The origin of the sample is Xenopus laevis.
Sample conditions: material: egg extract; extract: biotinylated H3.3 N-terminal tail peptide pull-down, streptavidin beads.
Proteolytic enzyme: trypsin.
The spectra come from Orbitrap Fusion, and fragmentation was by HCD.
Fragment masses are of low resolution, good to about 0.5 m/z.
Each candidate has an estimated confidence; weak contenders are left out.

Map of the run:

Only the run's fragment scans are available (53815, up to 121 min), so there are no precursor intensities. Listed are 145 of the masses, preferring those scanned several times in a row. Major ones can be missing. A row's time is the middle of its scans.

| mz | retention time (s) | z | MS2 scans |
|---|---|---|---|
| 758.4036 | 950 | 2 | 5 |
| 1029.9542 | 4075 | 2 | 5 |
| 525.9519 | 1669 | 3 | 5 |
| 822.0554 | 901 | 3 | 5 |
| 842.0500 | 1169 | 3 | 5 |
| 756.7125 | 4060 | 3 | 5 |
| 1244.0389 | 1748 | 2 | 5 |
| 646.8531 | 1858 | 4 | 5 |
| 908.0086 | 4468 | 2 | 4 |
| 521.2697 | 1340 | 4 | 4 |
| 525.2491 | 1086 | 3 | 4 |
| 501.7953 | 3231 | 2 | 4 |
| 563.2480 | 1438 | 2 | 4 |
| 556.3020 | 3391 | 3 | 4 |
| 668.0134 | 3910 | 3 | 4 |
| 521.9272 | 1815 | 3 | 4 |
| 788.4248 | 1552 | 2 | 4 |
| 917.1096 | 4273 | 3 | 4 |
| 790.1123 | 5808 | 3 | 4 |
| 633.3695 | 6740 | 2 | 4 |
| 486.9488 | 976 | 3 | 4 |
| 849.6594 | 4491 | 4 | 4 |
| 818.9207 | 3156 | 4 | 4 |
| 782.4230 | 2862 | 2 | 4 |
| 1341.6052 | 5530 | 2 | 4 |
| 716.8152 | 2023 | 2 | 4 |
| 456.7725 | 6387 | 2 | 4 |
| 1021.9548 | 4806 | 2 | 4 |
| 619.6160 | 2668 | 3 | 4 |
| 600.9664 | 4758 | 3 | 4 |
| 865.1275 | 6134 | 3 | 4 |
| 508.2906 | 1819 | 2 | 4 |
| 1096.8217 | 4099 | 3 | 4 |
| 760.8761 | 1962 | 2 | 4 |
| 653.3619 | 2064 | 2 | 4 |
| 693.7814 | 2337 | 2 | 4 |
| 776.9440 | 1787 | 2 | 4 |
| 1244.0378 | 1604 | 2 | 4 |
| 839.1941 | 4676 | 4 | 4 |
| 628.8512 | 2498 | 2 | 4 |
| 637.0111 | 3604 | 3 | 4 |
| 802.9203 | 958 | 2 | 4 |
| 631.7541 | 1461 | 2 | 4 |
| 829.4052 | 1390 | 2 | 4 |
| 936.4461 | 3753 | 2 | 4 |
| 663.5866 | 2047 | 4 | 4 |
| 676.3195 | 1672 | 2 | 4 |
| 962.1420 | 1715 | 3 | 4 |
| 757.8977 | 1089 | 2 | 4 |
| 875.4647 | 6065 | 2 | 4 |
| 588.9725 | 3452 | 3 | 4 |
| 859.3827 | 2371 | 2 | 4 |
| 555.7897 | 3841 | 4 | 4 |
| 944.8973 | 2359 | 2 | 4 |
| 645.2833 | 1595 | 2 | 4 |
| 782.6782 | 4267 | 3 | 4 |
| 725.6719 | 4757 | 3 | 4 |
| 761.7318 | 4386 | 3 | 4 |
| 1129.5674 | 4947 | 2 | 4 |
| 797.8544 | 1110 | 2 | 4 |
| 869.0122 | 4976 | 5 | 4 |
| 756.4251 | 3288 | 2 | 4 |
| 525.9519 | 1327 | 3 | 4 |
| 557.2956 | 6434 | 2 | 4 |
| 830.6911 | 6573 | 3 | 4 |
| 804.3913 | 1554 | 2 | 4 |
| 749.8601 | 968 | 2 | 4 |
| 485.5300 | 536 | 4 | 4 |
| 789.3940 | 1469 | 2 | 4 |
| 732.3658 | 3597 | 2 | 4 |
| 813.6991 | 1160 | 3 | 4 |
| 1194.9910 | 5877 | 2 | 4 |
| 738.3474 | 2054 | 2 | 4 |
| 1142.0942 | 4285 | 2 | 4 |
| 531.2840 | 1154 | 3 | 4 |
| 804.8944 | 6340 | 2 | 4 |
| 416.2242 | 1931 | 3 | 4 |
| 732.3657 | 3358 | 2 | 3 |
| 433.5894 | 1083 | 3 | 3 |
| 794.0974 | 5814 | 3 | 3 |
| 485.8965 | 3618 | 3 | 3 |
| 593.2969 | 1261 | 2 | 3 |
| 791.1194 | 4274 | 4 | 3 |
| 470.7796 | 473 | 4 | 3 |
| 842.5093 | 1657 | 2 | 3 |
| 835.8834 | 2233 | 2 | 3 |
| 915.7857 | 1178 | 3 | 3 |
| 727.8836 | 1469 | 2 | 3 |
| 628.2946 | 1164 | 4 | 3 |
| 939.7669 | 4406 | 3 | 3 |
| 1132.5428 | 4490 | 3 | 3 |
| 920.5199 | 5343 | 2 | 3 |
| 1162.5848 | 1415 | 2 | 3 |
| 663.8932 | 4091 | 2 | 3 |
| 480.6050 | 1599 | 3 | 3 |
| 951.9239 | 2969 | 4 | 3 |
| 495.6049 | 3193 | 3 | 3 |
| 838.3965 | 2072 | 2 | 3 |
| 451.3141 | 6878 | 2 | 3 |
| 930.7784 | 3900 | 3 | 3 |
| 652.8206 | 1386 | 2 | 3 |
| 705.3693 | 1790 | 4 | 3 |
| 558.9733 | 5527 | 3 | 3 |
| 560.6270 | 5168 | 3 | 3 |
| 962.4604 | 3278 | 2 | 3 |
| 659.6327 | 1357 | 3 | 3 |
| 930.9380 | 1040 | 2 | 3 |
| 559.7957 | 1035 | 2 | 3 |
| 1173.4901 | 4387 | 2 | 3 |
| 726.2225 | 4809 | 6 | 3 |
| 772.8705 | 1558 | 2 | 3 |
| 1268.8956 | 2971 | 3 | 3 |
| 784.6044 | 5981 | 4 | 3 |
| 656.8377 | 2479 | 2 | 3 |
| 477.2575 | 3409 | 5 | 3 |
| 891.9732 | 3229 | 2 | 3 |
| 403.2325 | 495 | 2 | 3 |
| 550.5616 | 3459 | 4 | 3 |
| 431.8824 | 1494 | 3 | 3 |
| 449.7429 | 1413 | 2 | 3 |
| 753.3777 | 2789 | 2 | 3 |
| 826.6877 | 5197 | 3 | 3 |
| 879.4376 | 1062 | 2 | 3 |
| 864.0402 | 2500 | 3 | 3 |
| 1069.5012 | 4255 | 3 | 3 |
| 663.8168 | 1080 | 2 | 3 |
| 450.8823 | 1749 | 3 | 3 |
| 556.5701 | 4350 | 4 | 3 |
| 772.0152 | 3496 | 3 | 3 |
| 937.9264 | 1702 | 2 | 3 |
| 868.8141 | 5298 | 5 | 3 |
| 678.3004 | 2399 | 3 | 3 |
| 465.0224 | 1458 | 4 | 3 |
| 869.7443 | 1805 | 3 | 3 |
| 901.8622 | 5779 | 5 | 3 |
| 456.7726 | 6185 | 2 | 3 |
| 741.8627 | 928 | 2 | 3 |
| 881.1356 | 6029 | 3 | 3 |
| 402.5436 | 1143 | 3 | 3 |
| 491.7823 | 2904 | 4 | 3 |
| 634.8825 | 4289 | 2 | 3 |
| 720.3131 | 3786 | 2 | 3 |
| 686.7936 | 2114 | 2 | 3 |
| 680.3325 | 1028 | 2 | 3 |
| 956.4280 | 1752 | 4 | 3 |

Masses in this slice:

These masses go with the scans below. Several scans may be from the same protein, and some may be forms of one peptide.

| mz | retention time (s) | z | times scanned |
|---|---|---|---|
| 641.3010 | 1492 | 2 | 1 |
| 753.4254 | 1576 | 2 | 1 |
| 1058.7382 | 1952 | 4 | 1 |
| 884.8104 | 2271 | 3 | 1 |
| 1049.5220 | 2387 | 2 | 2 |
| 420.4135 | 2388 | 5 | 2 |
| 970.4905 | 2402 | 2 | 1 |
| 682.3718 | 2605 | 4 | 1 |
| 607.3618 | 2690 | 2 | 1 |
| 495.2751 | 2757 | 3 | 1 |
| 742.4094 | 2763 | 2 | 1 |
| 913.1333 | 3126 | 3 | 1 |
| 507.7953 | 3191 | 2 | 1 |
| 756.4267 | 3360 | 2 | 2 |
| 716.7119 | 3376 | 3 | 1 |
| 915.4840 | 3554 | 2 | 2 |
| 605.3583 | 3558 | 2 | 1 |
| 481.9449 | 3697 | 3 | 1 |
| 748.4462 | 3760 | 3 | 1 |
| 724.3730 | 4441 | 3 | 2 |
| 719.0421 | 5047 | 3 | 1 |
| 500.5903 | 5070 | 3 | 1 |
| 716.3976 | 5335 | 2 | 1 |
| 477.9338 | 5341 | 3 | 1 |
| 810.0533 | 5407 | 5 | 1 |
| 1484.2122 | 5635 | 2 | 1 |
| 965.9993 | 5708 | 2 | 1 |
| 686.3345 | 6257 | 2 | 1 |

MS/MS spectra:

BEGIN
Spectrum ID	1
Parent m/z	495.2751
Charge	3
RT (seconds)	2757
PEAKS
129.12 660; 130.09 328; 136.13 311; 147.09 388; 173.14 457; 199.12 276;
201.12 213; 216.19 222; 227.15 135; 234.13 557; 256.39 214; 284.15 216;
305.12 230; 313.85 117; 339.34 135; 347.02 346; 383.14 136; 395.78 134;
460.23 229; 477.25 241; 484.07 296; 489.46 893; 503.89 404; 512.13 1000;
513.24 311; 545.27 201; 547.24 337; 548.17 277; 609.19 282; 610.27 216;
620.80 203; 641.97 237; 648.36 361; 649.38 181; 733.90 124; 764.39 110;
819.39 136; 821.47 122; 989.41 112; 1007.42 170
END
Interpreted peaks: y1-18 = 129.12, y1 = 147.09, y2 = 234.13, b5^2 = 313.85, y3 = 347.02, y4 = 460.23, p-18^3 = 489.46, b9-18^2 = 503.89, y5 = 547.24, b5-17 = 609.19, y11^2 = 620.80, y6 = 648.36, y6 M+1 = 649.38, b7-17 = 819.39, b9-17 = 1007.42
Best hit: QDERPPLTSLLSK, firm, 99%
From: Cytoskeleton-associated protein 5-A (ckap5-a, Q9PT63)

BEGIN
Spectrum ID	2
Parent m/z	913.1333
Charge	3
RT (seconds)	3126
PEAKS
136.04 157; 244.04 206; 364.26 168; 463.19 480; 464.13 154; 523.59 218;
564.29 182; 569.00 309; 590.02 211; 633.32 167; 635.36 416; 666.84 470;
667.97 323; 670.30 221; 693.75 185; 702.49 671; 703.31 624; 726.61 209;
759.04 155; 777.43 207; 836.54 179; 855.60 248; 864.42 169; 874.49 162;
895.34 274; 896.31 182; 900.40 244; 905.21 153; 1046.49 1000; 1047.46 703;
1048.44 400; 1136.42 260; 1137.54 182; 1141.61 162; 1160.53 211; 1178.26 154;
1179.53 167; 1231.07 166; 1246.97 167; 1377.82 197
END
Interpreted peaks: b3 = 364.26, y4 = 463.19, y4 M+1 = 464.13, b11^2 = 569.00, y6 = 633.32, b6 = 635.36, b8 = 836.54, b16^2 = 874.49, b11 = 1136.42, y22-18^2 = 1178.26, b13 = 1377.82
Best hit: HILPSSNSGNELQLEQENIAVSQTK via the M+1 peak, good, 90%
From: Uncharacterized protein LOC108707872 (LOC108707872, A0A8J0UC80)

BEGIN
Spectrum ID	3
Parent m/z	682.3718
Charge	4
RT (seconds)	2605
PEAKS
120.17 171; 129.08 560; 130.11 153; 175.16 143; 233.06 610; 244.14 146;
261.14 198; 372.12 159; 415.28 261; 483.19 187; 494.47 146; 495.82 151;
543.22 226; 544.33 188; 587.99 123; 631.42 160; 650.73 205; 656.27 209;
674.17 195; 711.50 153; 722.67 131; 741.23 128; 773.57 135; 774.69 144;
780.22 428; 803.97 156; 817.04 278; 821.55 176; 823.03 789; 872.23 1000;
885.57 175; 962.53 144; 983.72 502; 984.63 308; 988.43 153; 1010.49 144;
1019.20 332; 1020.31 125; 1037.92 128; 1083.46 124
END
Interpreted peaks: nothing assigned
Best hit: no peptide assigned

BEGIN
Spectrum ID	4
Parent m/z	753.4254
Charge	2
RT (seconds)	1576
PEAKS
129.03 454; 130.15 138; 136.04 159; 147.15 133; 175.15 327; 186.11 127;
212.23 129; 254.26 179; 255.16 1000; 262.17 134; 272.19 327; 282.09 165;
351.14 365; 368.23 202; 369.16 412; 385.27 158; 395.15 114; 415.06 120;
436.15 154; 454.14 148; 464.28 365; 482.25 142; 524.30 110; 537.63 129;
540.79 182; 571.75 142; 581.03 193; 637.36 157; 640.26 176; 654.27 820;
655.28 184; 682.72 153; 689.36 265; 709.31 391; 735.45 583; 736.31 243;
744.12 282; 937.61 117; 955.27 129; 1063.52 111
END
Interpreted peaks: y1 = 175.15, y3-17 = 368.23, y3 = 385.27, y4-18 = 464.28, y4 = 482.25, b5 = 581.03, b6 = 709.31, b8 = 937.61
Best hit: HDSLKKIDSPPIR, fair, 65%; else KSKANVWLIDFGK, speculative, 5%
Different peptides fit this precursor.
From: SLIT-ROBO Rho GTPase-activating protein 1 (srgap1.L, A0A8J0UPN1), if the peptide is right

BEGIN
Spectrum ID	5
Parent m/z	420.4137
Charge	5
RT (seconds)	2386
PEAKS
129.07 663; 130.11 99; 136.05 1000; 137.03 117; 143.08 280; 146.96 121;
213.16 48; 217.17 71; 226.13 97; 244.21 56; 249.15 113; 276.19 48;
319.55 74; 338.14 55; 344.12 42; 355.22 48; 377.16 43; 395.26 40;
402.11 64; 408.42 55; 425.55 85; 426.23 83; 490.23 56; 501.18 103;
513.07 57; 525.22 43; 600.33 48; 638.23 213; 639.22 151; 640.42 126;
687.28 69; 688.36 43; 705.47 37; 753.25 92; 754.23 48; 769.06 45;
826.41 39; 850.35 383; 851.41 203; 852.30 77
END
Interpreted peaks: immonium Y = 136.05, a2 = 249.15, y4^2 = 319.55, y2 = 338.14, y5^2 = 377.16, y6^2 = 425.55, y3 = 501.18, y4 = 638.23, y5 = 753.25, y5 M+1 = 754.23, y12^2 = 769.06, y13^2 = 826.41, y6 = 850.35, y6 M+1 = 851.41
Best hit: YLGLDKEGPFKPDHYRY, firm, 99%
From: Adenosylhomocysteinase A (ahcy-a, P51893) (or a close relative)

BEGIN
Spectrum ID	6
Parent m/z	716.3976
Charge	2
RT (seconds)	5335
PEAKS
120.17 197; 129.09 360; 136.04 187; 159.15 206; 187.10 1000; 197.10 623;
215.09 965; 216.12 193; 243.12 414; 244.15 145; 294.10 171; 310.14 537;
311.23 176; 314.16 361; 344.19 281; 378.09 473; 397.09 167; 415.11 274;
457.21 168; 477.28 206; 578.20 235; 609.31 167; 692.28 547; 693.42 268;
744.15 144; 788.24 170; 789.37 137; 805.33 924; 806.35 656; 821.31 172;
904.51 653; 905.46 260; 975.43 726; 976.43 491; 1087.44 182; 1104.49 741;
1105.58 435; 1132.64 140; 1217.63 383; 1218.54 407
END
Interpreted peaks: y1-18 = 129.09, a2 = 187.10, b2-18 = 197.10, b2 = 215.09, b3-18 = 310.14, y3 = 378.09, b4 = 457.21, y4 = 477.28, y5 = 578.20, b6-18 or y11^2 = 609.31, y6 = 692.28, y6 M+1 = 693.42, y7-17 = 788.24, y7 = 805.33, y8 = 904.51, y8 M+1 = 905.46, y9 = 975.43, y9 M+1 = 976.43, y10-17 = 1087.44, y10 = 1104.49, y10 M+1 = 1105.58, y11 = 1217.63
Best hit: ITLEAVLNTVCQK, firm, 99%
From: Zinc finger CCHC domain-containing protein 17 (zcchc17.L, A0A1L8HE75)

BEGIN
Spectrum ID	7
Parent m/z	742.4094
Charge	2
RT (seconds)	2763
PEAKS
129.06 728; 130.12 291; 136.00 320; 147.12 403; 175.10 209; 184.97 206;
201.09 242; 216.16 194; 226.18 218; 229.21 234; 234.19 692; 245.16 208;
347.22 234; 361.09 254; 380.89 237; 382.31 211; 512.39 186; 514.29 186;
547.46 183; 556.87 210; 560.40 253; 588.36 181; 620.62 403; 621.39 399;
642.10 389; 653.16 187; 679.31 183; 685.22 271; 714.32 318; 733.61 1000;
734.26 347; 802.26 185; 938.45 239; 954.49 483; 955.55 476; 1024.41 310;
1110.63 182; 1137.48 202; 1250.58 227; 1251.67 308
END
Same neutral mass as scan 1, at another charge and at about the same time. The peaks in common include scan 1's y1, y2 and y3.
Interpreted peaks: y1-18 = 129.06, y1 = 147.12, a2 or y2-18 = 216.16, b2-18 = 226.18, y2 = 234.19, y3 = 347.22, y5 or y10-18^2 = 547.46, p-18^2 = 733.61, p-17^2 = 734.26, y9-17 = 938.45, y9 = 955.55, b9 = 1024.41, b10 = 1137.48, b11 = 1250.58
Best hit: QDERPPLTSLLSK, firm, 99%
From: Cytoskeleton-associated protein 5-A (ckap5-a, Q9PT63)

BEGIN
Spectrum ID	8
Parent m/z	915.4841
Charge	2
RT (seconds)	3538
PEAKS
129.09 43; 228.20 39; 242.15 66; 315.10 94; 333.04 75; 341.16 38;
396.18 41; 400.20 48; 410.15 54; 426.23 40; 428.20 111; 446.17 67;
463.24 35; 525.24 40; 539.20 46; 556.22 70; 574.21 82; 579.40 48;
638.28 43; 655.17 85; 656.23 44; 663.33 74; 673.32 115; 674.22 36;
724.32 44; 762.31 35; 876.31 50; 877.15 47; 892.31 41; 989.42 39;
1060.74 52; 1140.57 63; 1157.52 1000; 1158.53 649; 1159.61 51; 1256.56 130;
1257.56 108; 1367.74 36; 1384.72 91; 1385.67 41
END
Interpreted peaks: y1-18 = 129.09, b4-18 = 315.10, b4 = 333.04, b5-18 = 428.20, b5 = 446.17, b6-18 = 556.22, b6 = 574.21, y11^2 = 579.40, b7-18 = 655.17, y6 = 663.33, b7 = 673.32, b7 M+1 = 674.22, y7 = 762.31, y8 = 876.31, y9 = 989.42, y11-17 = 1140.57, y11 = 1157.52, y11 M+1 = 1158.53, y12 = 1256.56, y12 M+1 = 1257.56, y13-17 = 1367.74, y13 = 1384.72, y13 M+1 = 1385.67
Best hit: SSGTLQVPAINVNDSVTK, firm, 99%
From: Adenosylhomocysteinase A (ahcy-a, P51893) (or a close relative)

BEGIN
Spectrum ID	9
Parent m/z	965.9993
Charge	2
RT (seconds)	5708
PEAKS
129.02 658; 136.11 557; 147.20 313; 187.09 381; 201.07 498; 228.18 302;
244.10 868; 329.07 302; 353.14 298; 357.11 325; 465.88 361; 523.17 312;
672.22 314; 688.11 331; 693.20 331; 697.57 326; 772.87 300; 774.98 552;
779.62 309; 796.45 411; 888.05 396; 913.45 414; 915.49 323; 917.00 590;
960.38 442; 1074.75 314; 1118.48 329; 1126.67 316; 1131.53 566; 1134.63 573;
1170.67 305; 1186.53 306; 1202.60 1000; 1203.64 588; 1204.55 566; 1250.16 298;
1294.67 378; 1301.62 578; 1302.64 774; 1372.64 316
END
Interpreted peaks: y1-18 = 129.02, y1 = 147.20, y2 or a3 = 244.10, b4 = 329.07, y3 = 357.11, y9 = 913.45, y11 = 1131.53, y12 = 1202.60, y12 M+1 = 1203.64, y13 = 1301.62, y14 = 1372.64
Best hit: ASLGETAVACDFGPLAALPK, good, 90%
From: a variant or close relative of Nucleoporin 88kDa L homeolog (nup88.L, Q4KLQ6)

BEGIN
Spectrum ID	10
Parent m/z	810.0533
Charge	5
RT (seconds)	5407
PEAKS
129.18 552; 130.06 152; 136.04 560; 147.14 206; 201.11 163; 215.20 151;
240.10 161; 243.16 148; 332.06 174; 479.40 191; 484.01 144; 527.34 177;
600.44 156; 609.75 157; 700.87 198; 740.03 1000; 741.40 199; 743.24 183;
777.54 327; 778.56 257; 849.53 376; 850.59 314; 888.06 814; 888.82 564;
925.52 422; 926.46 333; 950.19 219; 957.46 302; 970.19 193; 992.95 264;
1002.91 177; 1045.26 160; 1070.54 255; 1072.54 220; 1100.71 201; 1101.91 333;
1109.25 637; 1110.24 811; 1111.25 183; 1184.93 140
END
Interpreted peaks: immonium Y = 136.04, y1 = 147.14, b4^2 = 215.20, b2-18 = 240.10, b10^2 = 479.40, b12^2 = 600.44, y19^3 = 740.03, b8 = 743.24, y20^3 = 777.54, y22^3 = 849.53, y23^3 = 888.06, y24^3 = 925.52, b10 = 957.46, b11 = 1070.54, y19^2 = 1109.25
Best hit: KEGNASGVTLLEALDCIIPPQRPTAKPLRLPLQDVYK via the M+2 peak, good, 90%
From: Elongation factor 1-alpha, oocyte form (eef1ao, P17507)

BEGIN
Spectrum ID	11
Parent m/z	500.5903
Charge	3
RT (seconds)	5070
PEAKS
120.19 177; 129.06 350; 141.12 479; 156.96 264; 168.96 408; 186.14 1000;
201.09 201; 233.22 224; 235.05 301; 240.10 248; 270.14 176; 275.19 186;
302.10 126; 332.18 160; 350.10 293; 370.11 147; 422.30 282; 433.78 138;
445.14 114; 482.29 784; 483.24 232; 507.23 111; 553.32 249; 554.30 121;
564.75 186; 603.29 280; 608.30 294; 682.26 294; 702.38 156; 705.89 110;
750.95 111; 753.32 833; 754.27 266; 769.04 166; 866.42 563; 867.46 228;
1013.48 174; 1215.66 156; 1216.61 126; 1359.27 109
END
Interpreted peaks: immonium F = 120.19, y1-18 = 129.06, b2-17 = 168.96, b2 = 186.14, y2 = 275.19, y3 = 422.30, y7^2 = 433.78, y8^2 = 507.23, y4 = 553.32, y4 M+1 = 554.30, y9^2 = 564.75, y10^2 = 608.30, y5 = 682.26, y12-18^2 = 705.89, y6 = 753.32, y6 M+1 = 754.27, y7 = 866.42, y7 M+1 = 867.46, y8 = 1013.48, y10 = 1215.66, y10 M+1 = 1216.61
Best hit: ANVSDFLAEMFKK, firm, 99%
From: Cytoskeleton-associated protein 5-A (ckap5-a, Q9PT63)

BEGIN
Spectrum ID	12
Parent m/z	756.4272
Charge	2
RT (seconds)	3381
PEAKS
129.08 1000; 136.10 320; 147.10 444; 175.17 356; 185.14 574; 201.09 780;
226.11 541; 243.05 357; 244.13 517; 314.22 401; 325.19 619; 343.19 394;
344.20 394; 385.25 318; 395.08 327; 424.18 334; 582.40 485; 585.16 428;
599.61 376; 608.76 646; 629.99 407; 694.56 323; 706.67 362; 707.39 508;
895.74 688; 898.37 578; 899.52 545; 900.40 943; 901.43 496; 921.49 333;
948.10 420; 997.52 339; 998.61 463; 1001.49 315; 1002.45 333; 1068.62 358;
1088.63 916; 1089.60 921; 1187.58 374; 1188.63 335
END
Interpreted peaks: y1-18 = 129.08, y1 = 147.10, b2 = 201.09, y2-18 = 226.11, y2 = 244.13, b3 = 314.22, y7^2 = 385.25, y11^2 = 599.61, y8 = 898.37, y9 = 997.52, y10 = 1068.62
Best hit: EALEAVEALVKNPK via the M+1 peak, firm, 99%
From: Cytoskeleton-associated protein 5-A (ckap5-a, Q9PT63)

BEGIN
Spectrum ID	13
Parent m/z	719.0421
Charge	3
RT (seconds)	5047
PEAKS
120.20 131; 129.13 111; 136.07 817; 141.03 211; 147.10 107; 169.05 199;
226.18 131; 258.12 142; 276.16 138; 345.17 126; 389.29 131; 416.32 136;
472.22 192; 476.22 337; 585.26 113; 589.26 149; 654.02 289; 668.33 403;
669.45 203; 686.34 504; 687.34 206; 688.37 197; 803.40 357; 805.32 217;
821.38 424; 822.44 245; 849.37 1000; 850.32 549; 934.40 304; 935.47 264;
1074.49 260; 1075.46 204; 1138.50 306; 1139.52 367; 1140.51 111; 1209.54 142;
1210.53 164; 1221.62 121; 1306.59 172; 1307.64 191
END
Interpreted peaks: immonium Y = 136.07, y1 = 147.10, y2-18 = 258.12, y2 = 276.16, y6^2 = 345.17, y3 = 389.29, b4 = 472.22, y4 = 476.22, b5 = 585.26, y5 = 589.26, y12^2 = 654.02, b6 = 686.34, b6 M+1 = 687.34, y6 = 688.37, y7 = 803.40, a7 = 821.38, b7 = 849.37, b7 M+1 = 850.32, y8 = 934.40, b10 = 1074.49, b10 M+1 = 1075.46, y10 = 1138.50, y11 = 1209.54, b11 = 1221.62, y12 = 1306.59
Best hit: VRTDITYPAGFMDVISIEK, firm, 99%
From: Small ribosomal subunit protein eS4 (rps4, P49401)

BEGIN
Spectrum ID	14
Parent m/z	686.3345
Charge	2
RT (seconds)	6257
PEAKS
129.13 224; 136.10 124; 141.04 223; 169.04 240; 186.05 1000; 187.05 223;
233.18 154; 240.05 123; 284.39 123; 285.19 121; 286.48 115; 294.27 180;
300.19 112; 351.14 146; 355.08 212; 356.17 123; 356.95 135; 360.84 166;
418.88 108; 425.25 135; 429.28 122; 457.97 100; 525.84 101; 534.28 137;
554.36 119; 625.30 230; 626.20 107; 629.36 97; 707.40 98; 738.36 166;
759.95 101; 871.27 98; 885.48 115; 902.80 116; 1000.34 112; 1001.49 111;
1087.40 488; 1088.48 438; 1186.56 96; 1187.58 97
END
Against scan 11, the neutral mass is about 128.09 Da lighter. The peaks in common include scan 11's b2. Shifted by that mass: that scan's y3 to 294.27 (y2 here), y4 to 425.25 (y3 here), y5 to 554.36 (y4 here), y6 to 625.30 (y5 here), y7 to 738.36 (y6 here).
Interpreted peaks: y1-18 = 129.13, b2-17 = 169.04, b2 = 186.05, b3 = 285.19, y2 = 294.27, b4-17 = 355.08, y6-18^2 = 360.84, y3 = 425.25, y4 = 554.36, y5 = 625.30, y5 M+1 = 626.20, y6 = 738.36, y7 = 885.48, y9 = 1087.40, y10 = 1186.56
Best hit: ANVSDFLAEMFK, firm, 99%
From: Cytoskeleton-associated protein 5-A (ckap5-a, Q9PT63)

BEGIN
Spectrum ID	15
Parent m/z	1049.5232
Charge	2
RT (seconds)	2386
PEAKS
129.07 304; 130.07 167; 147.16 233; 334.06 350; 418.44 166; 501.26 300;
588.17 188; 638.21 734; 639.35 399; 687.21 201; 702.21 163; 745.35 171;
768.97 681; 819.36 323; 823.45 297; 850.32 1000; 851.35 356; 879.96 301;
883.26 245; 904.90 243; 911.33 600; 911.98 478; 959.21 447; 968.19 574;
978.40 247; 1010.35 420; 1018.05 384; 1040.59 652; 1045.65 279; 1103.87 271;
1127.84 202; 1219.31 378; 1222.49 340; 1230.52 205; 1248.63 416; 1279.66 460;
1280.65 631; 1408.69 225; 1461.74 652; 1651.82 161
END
The same neutral mass as scan 5, in a different charge state and at about the same time. Shared peaks include that scan's y3, y4, y6 and y12^2.
Interpreted peaks: b3 = 334.06, y3 = 501.26, y4 = 638.21, y4 M+1 = 639.35, y12^2 = 768.97, b7 = 819.36, y6 = 850.32, y6 M+1 = 851.35, y14^2 = 883.26, y15^2 = 911.33, b16^2 or y16-18^2 = 959.21, y16^2 = 968.19, y7 = 978.40, p-18^2 = 1040.59, y9 = 1222.49, b11-18 = 1230.52, b11 = 1248.63, y10 = 1279.66, y11 = 1408.69, y13 = 1651.82
Best hit: YLGLDKEGPFKPDHYRY, firm, 99%
From: Adenosylhomocysteinase A (ahcy-a, P51893) (or a close relative)

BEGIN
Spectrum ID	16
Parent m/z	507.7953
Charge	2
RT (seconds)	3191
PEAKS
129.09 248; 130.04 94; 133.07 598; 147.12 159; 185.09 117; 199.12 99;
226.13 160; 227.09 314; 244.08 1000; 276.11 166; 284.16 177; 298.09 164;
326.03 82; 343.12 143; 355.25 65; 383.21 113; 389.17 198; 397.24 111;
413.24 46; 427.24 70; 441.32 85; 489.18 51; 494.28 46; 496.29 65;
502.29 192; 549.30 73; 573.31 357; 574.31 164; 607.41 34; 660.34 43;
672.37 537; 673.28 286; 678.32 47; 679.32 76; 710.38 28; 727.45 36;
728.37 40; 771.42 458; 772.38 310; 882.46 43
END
Interpreted peaks: y1-18 = 129.09, y1 = 147.12, b2-18 = 226.13, b2-17 = 227.09, b2 = 244.08, y2 = 276.11, b3-17 = 326.03, b3 = 343.12, y3 = 389.17, y8-18^2 = 441.32, b5-17 = 496.29, y4 = 502.29, y5 = 573.31, y5 M+1 = 574.31, y6 = 672.37, y6 M+1 = 673.28, y7 = 771.42, y8-17 = 882.46
Best hit: DQVVALLEK, firm, 99%
From: Cytoskeleton-associated protein 5-A (ckap5-a, Q9PT63)

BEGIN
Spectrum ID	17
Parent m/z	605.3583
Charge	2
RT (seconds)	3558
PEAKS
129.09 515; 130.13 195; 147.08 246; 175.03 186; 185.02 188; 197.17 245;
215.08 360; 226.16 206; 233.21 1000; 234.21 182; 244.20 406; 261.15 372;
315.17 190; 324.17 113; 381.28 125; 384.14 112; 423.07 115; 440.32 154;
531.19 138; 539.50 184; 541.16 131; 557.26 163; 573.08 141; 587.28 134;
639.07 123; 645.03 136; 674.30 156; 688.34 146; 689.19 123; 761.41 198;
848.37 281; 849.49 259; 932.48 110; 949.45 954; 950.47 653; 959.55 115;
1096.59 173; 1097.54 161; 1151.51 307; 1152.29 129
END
Interpreted peaks: y1-18 = 129.09, y1 = 147.08, a2 = 233.21, b2 = 261.15, y7^2 = 381.28, y6 = 674.30, y7 = 761.41, y8 = 848.37, b9-18 or y9-17 = 932.48, y9 = 949.45, y10 = 1096.59
Best hit: IFTSSTSLLLK, firm, 99%
From: Nucleoporin 88kDa L homeolog (nup88.L, Q4KLQ6)

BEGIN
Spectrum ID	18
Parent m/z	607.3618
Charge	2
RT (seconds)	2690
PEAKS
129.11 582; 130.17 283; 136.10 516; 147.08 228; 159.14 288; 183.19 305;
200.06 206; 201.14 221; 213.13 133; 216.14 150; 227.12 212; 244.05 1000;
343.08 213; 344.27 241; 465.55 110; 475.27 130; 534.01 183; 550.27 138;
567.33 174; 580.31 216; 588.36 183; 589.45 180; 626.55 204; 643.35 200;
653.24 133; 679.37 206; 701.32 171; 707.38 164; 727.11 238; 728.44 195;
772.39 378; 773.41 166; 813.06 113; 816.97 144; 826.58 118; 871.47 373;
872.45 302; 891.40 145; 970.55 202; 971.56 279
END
Relative to scan 16, the neutral mass is about 199.13 Da heavier. Recurring here: scan 16's b2, b3 and y1. Shifted by that mass: that scan's y2 to 475.27 (y4 here), y3 to 588.36 (y5 here), y4 to 701.32 (y6 here), y5 to 772.39 (y7 here), y6 to 871.47 (y8 here).
Interpreted peaks: y1-18 = 129.11, y1 = 147.08, y2-18 = 200.06, y2-17 = 201.14, a2 = 216.14, b2-17 = 227.12, b2 = 244.05, b3 = 343.08, y4 = 475.27, y5 = 588.36, y6 = 701.32, y7 = 772.39, y7 M+1 = 773.41, y8 = 871.47, y9 = 970.55
Best hit: DQVVALLEKAK, firm, 99%
From: Cytoskeleton-associated protein 5-A (ckap5-a, Q9PT63)

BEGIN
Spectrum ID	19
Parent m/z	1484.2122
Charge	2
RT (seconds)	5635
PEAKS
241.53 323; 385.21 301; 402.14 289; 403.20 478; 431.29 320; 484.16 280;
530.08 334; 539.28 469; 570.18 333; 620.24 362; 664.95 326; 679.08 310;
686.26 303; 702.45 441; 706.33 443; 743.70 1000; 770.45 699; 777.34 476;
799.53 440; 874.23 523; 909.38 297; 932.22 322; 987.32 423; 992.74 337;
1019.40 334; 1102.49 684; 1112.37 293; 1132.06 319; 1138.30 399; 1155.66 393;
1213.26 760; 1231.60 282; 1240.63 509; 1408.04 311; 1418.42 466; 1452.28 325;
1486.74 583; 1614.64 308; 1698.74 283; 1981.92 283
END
Interpreted peaks: b5 = 402.14, y5 = 539.28, y6 = 702.45, b9 = 874.23, b10 = 987.32, y20^2 = 1112.37, y10 = 1138.30
Best hit: SGDAAIVEMIPGKPMCVESFSDYPPLGR via the M+1 peak, good, 90%
From: Elongation factor 1-alpha, oocyte form (eef1ao, P17507)

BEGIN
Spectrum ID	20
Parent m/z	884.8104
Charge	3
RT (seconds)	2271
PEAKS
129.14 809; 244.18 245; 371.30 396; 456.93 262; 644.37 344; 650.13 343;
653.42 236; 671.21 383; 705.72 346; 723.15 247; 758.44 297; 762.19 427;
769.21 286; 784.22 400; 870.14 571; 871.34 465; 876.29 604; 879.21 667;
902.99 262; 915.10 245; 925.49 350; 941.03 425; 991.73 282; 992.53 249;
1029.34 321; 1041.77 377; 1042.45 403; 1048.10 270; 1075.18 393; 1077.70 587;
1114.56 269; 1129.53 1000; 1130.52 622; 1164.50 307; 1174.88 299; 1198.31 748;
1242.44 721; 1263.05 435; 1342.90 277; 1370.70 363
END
Interpreted peaks: b3 = 371.30, y5 = 644.37, b6-18 = 653.42, b6 = 671.21, b12^2 = 705.72, y6 = 758.44, b13^2 = 762.19, y17^2 = 991.73, y18^2 = 1042.45, y19^2 = 1077.70, y10 = 1129.53, y10 M+1 = 1130.52, y21^2 = 1198.31, y11 = 1242.44, y22^2 = 1263.05, y12 = 1370.70
Best hit: KELQATNQQLQQLGNSINQVNRK, firm, 99%
From: Nucleoporin 88kDa L homeolog (nup88.L, Q4KLQ6)

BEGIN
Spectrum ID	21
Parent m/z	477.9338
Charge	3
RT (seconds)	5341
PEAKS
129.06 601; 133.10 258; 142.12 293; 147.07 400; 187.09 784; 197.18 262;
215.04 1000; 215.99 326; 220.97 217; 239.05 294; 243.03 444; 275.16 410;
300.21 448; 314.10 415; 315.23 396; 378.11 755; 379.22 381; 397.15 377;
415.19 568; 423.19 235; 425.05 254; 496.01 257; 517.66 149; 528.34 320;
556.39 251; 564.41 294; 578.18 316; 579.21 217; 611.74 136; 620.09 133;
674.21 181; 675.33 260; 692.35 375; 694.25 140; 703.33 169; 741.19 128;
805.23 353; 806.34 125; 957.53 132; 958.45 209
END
The same neutral mass as scan 6, at another charge and at about the same time. Shared peaks include that scan's b2, y3, y5, y6 and y7.
Interpreted peaks: y1-18 = 129.06, y1 = 147.07, a2 = 187.09, b2-18 = 197.18, b2 = 215.04, y4^2 = 239.05, y2 = 275.16, a3 = 300.21, b6^2 = 314.10, y3 = 378.11, b5 = 528.34, y5 = 578.18, y6-17 = 675.33, y6 = 692.35, y7 = 805.23, y7 M+1 = 806.34, y9-17 = 958.45
Best hit: ITLEAVLNTVCQK, firm, 99%
From: Zinc finger CCHC domain-containing protein 17 (zcchc17.L, A0A1L8HE75)

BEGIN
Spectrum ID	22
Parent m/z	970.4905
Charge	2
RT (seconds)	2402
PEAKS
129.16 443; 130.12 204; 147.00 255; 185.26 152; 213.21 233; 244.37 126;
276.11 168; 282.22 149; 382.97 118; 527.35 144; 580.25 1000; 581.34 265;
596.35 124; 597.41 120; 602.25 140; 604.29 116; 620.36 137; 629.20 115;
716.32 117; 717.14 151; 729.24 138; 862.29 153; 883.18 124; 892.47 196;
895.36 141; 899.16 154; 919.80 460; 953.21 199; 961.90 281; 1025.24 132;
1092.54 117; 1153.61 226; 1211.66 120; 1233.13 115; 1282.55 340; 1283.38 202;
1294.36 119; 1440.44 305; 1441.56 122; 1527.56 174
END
Interpreted peaks: a2 = 185.26, b2 = 213.21, b3-18 = 282.22, y5 = 580.25, y5 M+1 = 581.34, y8 = 895.36, y10 = 1153.61, y11 = 1282.55, y11 M+1 = 1283.38, y13 = 1440.44, y13 M+1 = 1441.56, y14 = 1527.56
Best hit: VISLSSAEEETTLPHNGR, good, 90%
From: Nucleoporin 88kDa L homeolog (nup88.L, Q4KLQ6)

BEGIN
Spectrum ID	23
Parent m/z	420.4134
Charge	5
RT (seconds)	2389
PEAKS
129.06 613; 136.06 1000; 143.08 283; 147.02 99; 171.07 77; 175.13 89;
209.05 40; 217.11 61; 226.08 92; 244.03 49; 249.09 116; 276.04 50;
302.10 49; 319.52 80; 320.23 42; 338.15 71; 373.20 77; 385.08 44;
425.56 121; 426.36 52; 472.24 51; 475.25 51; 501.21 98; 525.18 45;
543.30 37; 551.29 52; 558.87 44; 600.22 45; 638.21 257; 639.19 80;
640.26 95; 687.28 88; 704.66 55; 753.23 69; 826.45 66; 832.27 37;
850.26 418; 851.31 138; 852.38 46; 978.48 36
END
The same neutral mass as scan 15, in a different charge state and at about the same time. Shared peaks include that scan's y3, y4, y6 and y7.
Interpreted peaks: immonium Y = 136.06, a2 = 249.09, y4^2 = 319.52, y2 = 338.15, y6^2 = 425.56, y3 = 501.21, y4 = 638.21, y4 M+1 = 639.19, y10^2 = 640.26, y5 = 753.23, y13^2 = 826.45, y6-18 = 832.27, y6 = 850.26, y6 M+1 = 851.31, y7 = 978.48
Best hit: YLGLDKEGPFKPDHYRY, firm, 99%
From: Adenosylhomocysteinase A (ahcy-a, P51893) (or a close relative)

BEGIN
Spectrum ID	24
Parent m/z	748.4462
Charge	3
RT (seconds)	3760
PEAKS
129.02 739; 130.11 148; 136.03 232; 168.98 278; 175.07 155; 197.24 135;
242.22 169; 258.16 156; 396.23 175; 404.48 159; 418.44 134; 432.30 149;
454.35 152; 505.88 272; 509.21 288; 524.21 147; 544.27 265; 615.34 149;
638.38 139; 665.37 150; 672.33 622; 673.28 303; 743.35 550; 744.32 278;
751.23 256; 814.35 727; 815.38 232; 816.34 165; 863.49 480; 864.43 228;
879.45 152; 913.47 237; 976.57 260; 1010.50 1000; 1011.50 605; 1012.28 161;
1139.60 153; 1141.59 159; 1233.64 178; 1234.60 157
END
Interpreted peaks: y1 = 175.07, b9^2 = 432.30, y11^2 = 505.88, b5 = 509.21, y5 = 544.27, y6 = 615.34, y7 = 672.33, y7 M+1 = 673.28, y8 = 743.35, y8 M+1 = 744.32, b15^2 = 751.23, y9 = 814.35, y9 M+1 = 815.38, b9 = 863.49, b9 M+1 = 864.43, b19^2 = 879.45, y10 = 913.47, b10 = 976.57, y11 = 1010.50, y11 M+1 = 1011.50, y12 = 1139.60, b12 = 1233.64, b12 M+1 = 1234.60
Best hit: ILKPGGALIIQEPVAAGAGAQLR, firm, 99%
From: Anamorsin (ciapin1, Q4V7N8)

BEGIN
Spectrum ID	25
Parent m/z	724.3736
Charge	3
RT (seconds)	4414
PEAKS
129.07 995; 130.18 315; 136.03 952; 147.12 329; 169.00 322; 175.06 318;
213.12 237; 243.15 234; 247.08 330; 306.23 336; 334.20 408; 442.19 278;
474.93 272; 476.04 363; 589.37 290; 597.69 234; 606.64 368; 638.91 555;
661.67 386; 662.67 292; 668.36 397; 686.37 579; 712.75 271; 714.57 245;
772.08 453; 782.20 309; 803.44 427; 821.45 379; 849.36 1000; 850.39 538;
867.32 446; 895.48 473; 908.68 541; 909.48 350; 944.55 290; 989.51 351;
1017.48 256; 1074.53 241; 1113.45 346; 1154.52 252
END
Relative to scan 13, this peptide measures about 15.99 Da heavier. Shared peaks include scan 13's b6, b7, b10, y1, y5 and y7. Shifted by that mass, divided by the ion's charge: scan 13's y10 to 1154.52, y12^2 to 661.67.
Interpreted peaks: y1-18 or b2^2 = 129.07, immonium Y = 136.03, y1 = 147.12, y5 = 589.37, y12^2 = 661.67, b6-18 = 668.36, b6 = 686.37, y7 = 803.44, b7 = 849.36, b9 = 1017.48, b10 = 1074.53, y10 = 1154.52
Best hit: VRTDITYPAGFM(ox)DVISIEK, firm, 99%
From: Small ribosomal subunit protein eS4 (rps4, P49401)

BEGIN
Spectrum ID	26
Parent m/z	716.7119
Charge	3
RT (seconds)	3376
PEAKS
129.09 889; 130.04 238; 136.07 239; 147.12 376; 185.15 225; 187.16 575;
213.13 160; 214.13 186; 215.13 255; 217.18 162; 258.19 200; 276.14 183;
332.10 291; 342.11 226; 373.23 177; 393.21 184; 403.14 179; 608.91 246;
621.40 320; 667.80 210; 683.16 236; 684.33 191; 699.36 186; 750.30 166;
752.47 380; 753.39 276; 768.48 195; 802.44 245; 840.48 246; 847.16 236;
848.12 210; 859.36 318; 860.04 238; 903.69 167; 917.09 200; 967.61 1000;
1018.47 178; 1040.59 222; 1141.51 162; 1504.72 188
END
Interpreted peaks: y1-18 = 129.09, y1 = 147.12, a2 = 187.16, b2 = 215.13, y3 = 373.23, a4 = 403.14, y11^2 = 621.40, y13^2 = 752.47, y14^2 = 802.44, y7 = 840.48, y15^2 = 859.36, y17^2 = 967.61, y18^2 = 1018.47
Best hit: LTSEDVFDTDGKPRVDILK, firm, 99%
From: Serine/threonine-protein phosphatase (ppp3cc.S, A0A8J1LBT1)

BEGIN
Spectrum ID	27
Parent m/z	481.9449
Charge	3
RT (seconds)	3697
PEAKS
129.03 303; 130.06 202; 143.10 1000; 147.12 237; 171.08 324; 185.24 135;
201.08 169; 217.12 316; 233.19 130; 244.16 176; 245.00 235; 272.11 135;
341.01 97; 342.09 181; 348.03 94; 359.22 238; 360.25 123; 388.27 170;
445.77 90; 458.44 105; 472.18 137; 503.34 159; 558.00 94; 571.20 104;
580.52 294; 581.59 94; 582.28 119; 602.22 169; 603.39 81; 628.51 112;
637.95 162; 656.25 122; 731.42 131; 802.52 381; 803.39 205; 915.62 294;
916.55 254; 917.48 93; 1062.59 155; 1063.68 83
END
Interpreted peaks: y1-18 = 129.03, a2 = 143.10, y1 = 147.12, b2 = 171.08, y3 = 388.27, y8^2 or y12^3 = 458.44, y4 = 503.34, y10^2 = 580.52, y11-18^2 = 628.51, y6 = 731.42, y7 = 802.52, y7 M+1 = 803.39, y8 = 915.62, y9 = 1062.59, y9 M+1 = 1063.68
Best hit: AVNPFLAEVDKLK, firm, 99%
From: Cytoskeleton-associated protein 5-A (ckap5-a, Q9PT63)

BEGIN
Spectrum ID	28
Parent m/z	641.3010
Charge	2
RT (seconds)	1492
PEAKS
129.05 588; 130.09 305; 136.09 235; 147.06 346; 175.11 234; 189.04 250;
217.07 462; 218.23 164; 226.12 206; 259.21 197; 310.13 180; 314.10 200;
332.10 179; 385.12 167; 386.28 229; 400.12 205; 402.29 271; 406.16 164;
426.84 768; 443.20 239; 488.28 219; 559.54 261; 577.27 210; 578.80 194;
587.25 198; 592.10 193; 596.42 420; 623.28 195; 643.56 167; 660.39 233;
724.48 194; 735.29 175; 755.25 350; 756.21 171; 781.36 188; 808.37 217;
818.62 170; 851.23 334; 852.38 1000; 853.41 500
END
Interpreted peaks: y1-18 = 129.05, immonium Y = 136.09, y1 = 147.06, a2 = 217.07, y2 = 310.13, b3-18 = 314.10, b3 = 332.10, y7 = 851.23
Best hit: EDSVQNIGEYK, good, 85%; else SEEEFTAINNK, speculative, 10%
Different peptides fit this precursor.
From: Uncharacterized protein LOC108707872 (LOC108707872, A0A8J0UC80)

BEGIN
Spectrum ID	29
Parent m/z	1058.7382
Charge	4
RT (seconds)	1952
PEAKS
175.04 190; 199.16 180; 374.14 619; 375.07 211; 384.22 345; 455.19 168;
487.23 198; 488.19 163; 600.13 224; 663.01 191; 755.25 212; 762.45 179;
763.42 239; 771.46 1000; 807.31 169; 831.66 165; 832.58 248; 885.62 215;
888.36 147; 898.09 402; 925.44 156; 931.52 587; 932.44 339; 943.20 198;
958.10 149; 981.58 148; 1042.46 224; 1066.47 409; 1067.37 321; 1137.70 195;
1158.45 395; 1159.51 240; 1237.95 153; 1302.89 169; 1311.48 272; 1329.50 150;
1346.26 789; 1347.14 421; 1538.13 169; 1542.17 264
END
Interpreted peaks: y1 = 175.04, y3 = 374.14, y3 M+1 = 375.07, y4 = 487.23, y5 = 600.13, y14^2 = 771.46, y15^2 = 807.31, b23^3 = 831.66, b25^3 or y25-18^3 = 898.09, y8 = 931.52, y8 M+1 = 932.44, y9-17 = 1042.46, b9 = 1066.47, b9 M+1 = 1067.37, y32^3 or b21-17^2 = 1137.70, y10 = 1158.45, y10 M+1 = 1159.51, b23-17^2 or b23-18^2 = 1237.95, b25^2 = 1346.26, b29^2 = 1538.13
Best hit: SNQSNKYEDPASNSEVTHSQSNSQAPTGQVQSDEIIAQR, good, 90%
From: Uncharacterized protein LOC108707872 (LOC108707872, A0A8J0UC80)

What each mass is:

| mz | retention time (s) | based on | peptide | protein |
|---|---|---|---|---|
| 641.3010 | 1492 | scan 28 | EDSVQNIGEYK | Uncharacterized protein LOC108707872 (A0A8J0UC80) |
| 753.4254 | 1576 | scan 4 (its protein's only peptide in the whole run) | HDSLKKIDSPPIR (uncertain) | srgap1.L, if the peptide is right (rests on one peptide) |
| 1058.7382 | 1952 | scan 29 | SNQSNKYEDPASNSEVTHSQSNSQAPTGQVQSDEIIAQR | Uncharacterized protein LOC108707872 (A0A8J0UC80) |
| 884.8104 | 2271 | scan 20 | KELQATNQQLQQLGNSINQVNRK | nup88.L |
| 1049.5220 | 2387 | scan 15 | YLGLDKEGPFKPDHYRY | ahcy-a (or a close relative) |
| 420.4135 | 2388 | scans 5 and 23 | YLGLDKEGPFKPDHYRY | ahcy-a (or a close relative) |
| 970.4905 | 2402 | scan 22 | VISLSSAEEETTLPHNGR | nup88.L |
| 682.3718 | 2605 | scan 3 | no label | - |
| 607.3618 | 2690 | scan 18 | DQVVALLEKAK | ckap5-a |
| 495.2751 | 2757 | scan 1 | QDERPPLTSLLSK | ckap5-a |
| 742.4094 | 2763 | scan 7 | QDERPPLTSLLSK | ckap5-a |
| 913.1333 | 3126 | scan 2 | HILPSSNSGNELQLEQENIAVSQTK via the M+1 peak | Uncharacterized protein LOC108707872 (A0A8J0UC80) |
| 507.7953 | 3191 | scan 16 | DQVVALLEK | ckap5-a |
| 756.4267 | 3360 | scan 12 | EALEAVEALVKNPK via the M+1 peak | ckap5-a |
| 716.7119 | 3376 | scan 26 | LTSEDVFDTDGKPRVDILK | ppp3cc.S |
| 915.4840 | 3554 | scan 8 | SSGTLQVPAINVNDSVTK | ahcy-a (or a close relative) |
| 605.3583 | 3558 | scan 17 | IFTSSTSLLLK | nup88.L |
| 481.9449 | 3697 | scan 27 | AVNPFLAEVDKLK | ckap5-a |
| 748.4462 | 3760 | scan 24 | ILKPGGALIIQEPVAAGAGAQLR | ciapin1 |
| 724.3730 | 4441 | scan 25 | VRTDITYPAGFM(ox)DVISIEK | rps4 |
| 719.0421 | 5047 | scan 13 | VRTDITYPAGFMDVISIEK | rps4 |
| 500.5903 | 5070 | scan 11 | ANVSDFLAEMFKK | ckap5-a |
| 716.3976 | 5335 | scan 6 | ITLEAVLNTVCQK | zcchc17.L |
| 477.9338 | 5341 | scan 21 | ITLEAVLNTVCQK | zcchc17.L |
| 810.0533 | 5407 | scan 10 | KEGNASGVTLLEALDCIIPPQRPTAKPLRLPLQDVYK via the M+2 peak | eef1ao |
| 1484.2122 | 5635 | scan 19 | SGDAAIVEMIPGKPMCVESFSDYPPLGR via the M+1 peak | eef1ao |
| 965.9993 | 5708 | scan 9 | ASLGETAVACDFGPLAALPK | a variant or close relative of nup88.L |
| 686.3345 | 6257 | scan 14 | ANVSDFLAEMFK | ckap5-a |

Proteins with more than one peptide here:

- Scans 1, 7, 11, 12, 14, 16, 18 and 27: 7 peptides of Cytoskeleton-associated protein 5-A (ckap5-a, Q9PT63). These scans cover residues 297-310, 473-485, 1063-1073, 1859-1871 and 1986-1998 of its 2065 residues.
- Scans 2, 28 and 29: 3 peptides of Uncharacterized protein LOC108707872 (LOC108707872, A0A8J0UC80). These scans cover residues 273-297, 1464-1474 and 1752-1790 of its 4909 residues.
- Scans 5, 8, 15 and 23: 2 peptides of Adenosylhomocysteinase A (ahcy-a, P51893). These scans cover residues 170-187 and 417-433 of its 433 residues. Each could also come from a close relative.
- Scans 9, 17, 20 and 22: 4 peptides of Nucleoporin 88kDa L homeolog (nup88.L, Q4KLQ6) or of its close relatives.
- Scans 10 and 19: 2 peptides of Elongation factor 1-alpha, oocyte form (eef1ao, P17507). These scans cover residues 219-255 and 396-423 of its 461 residues.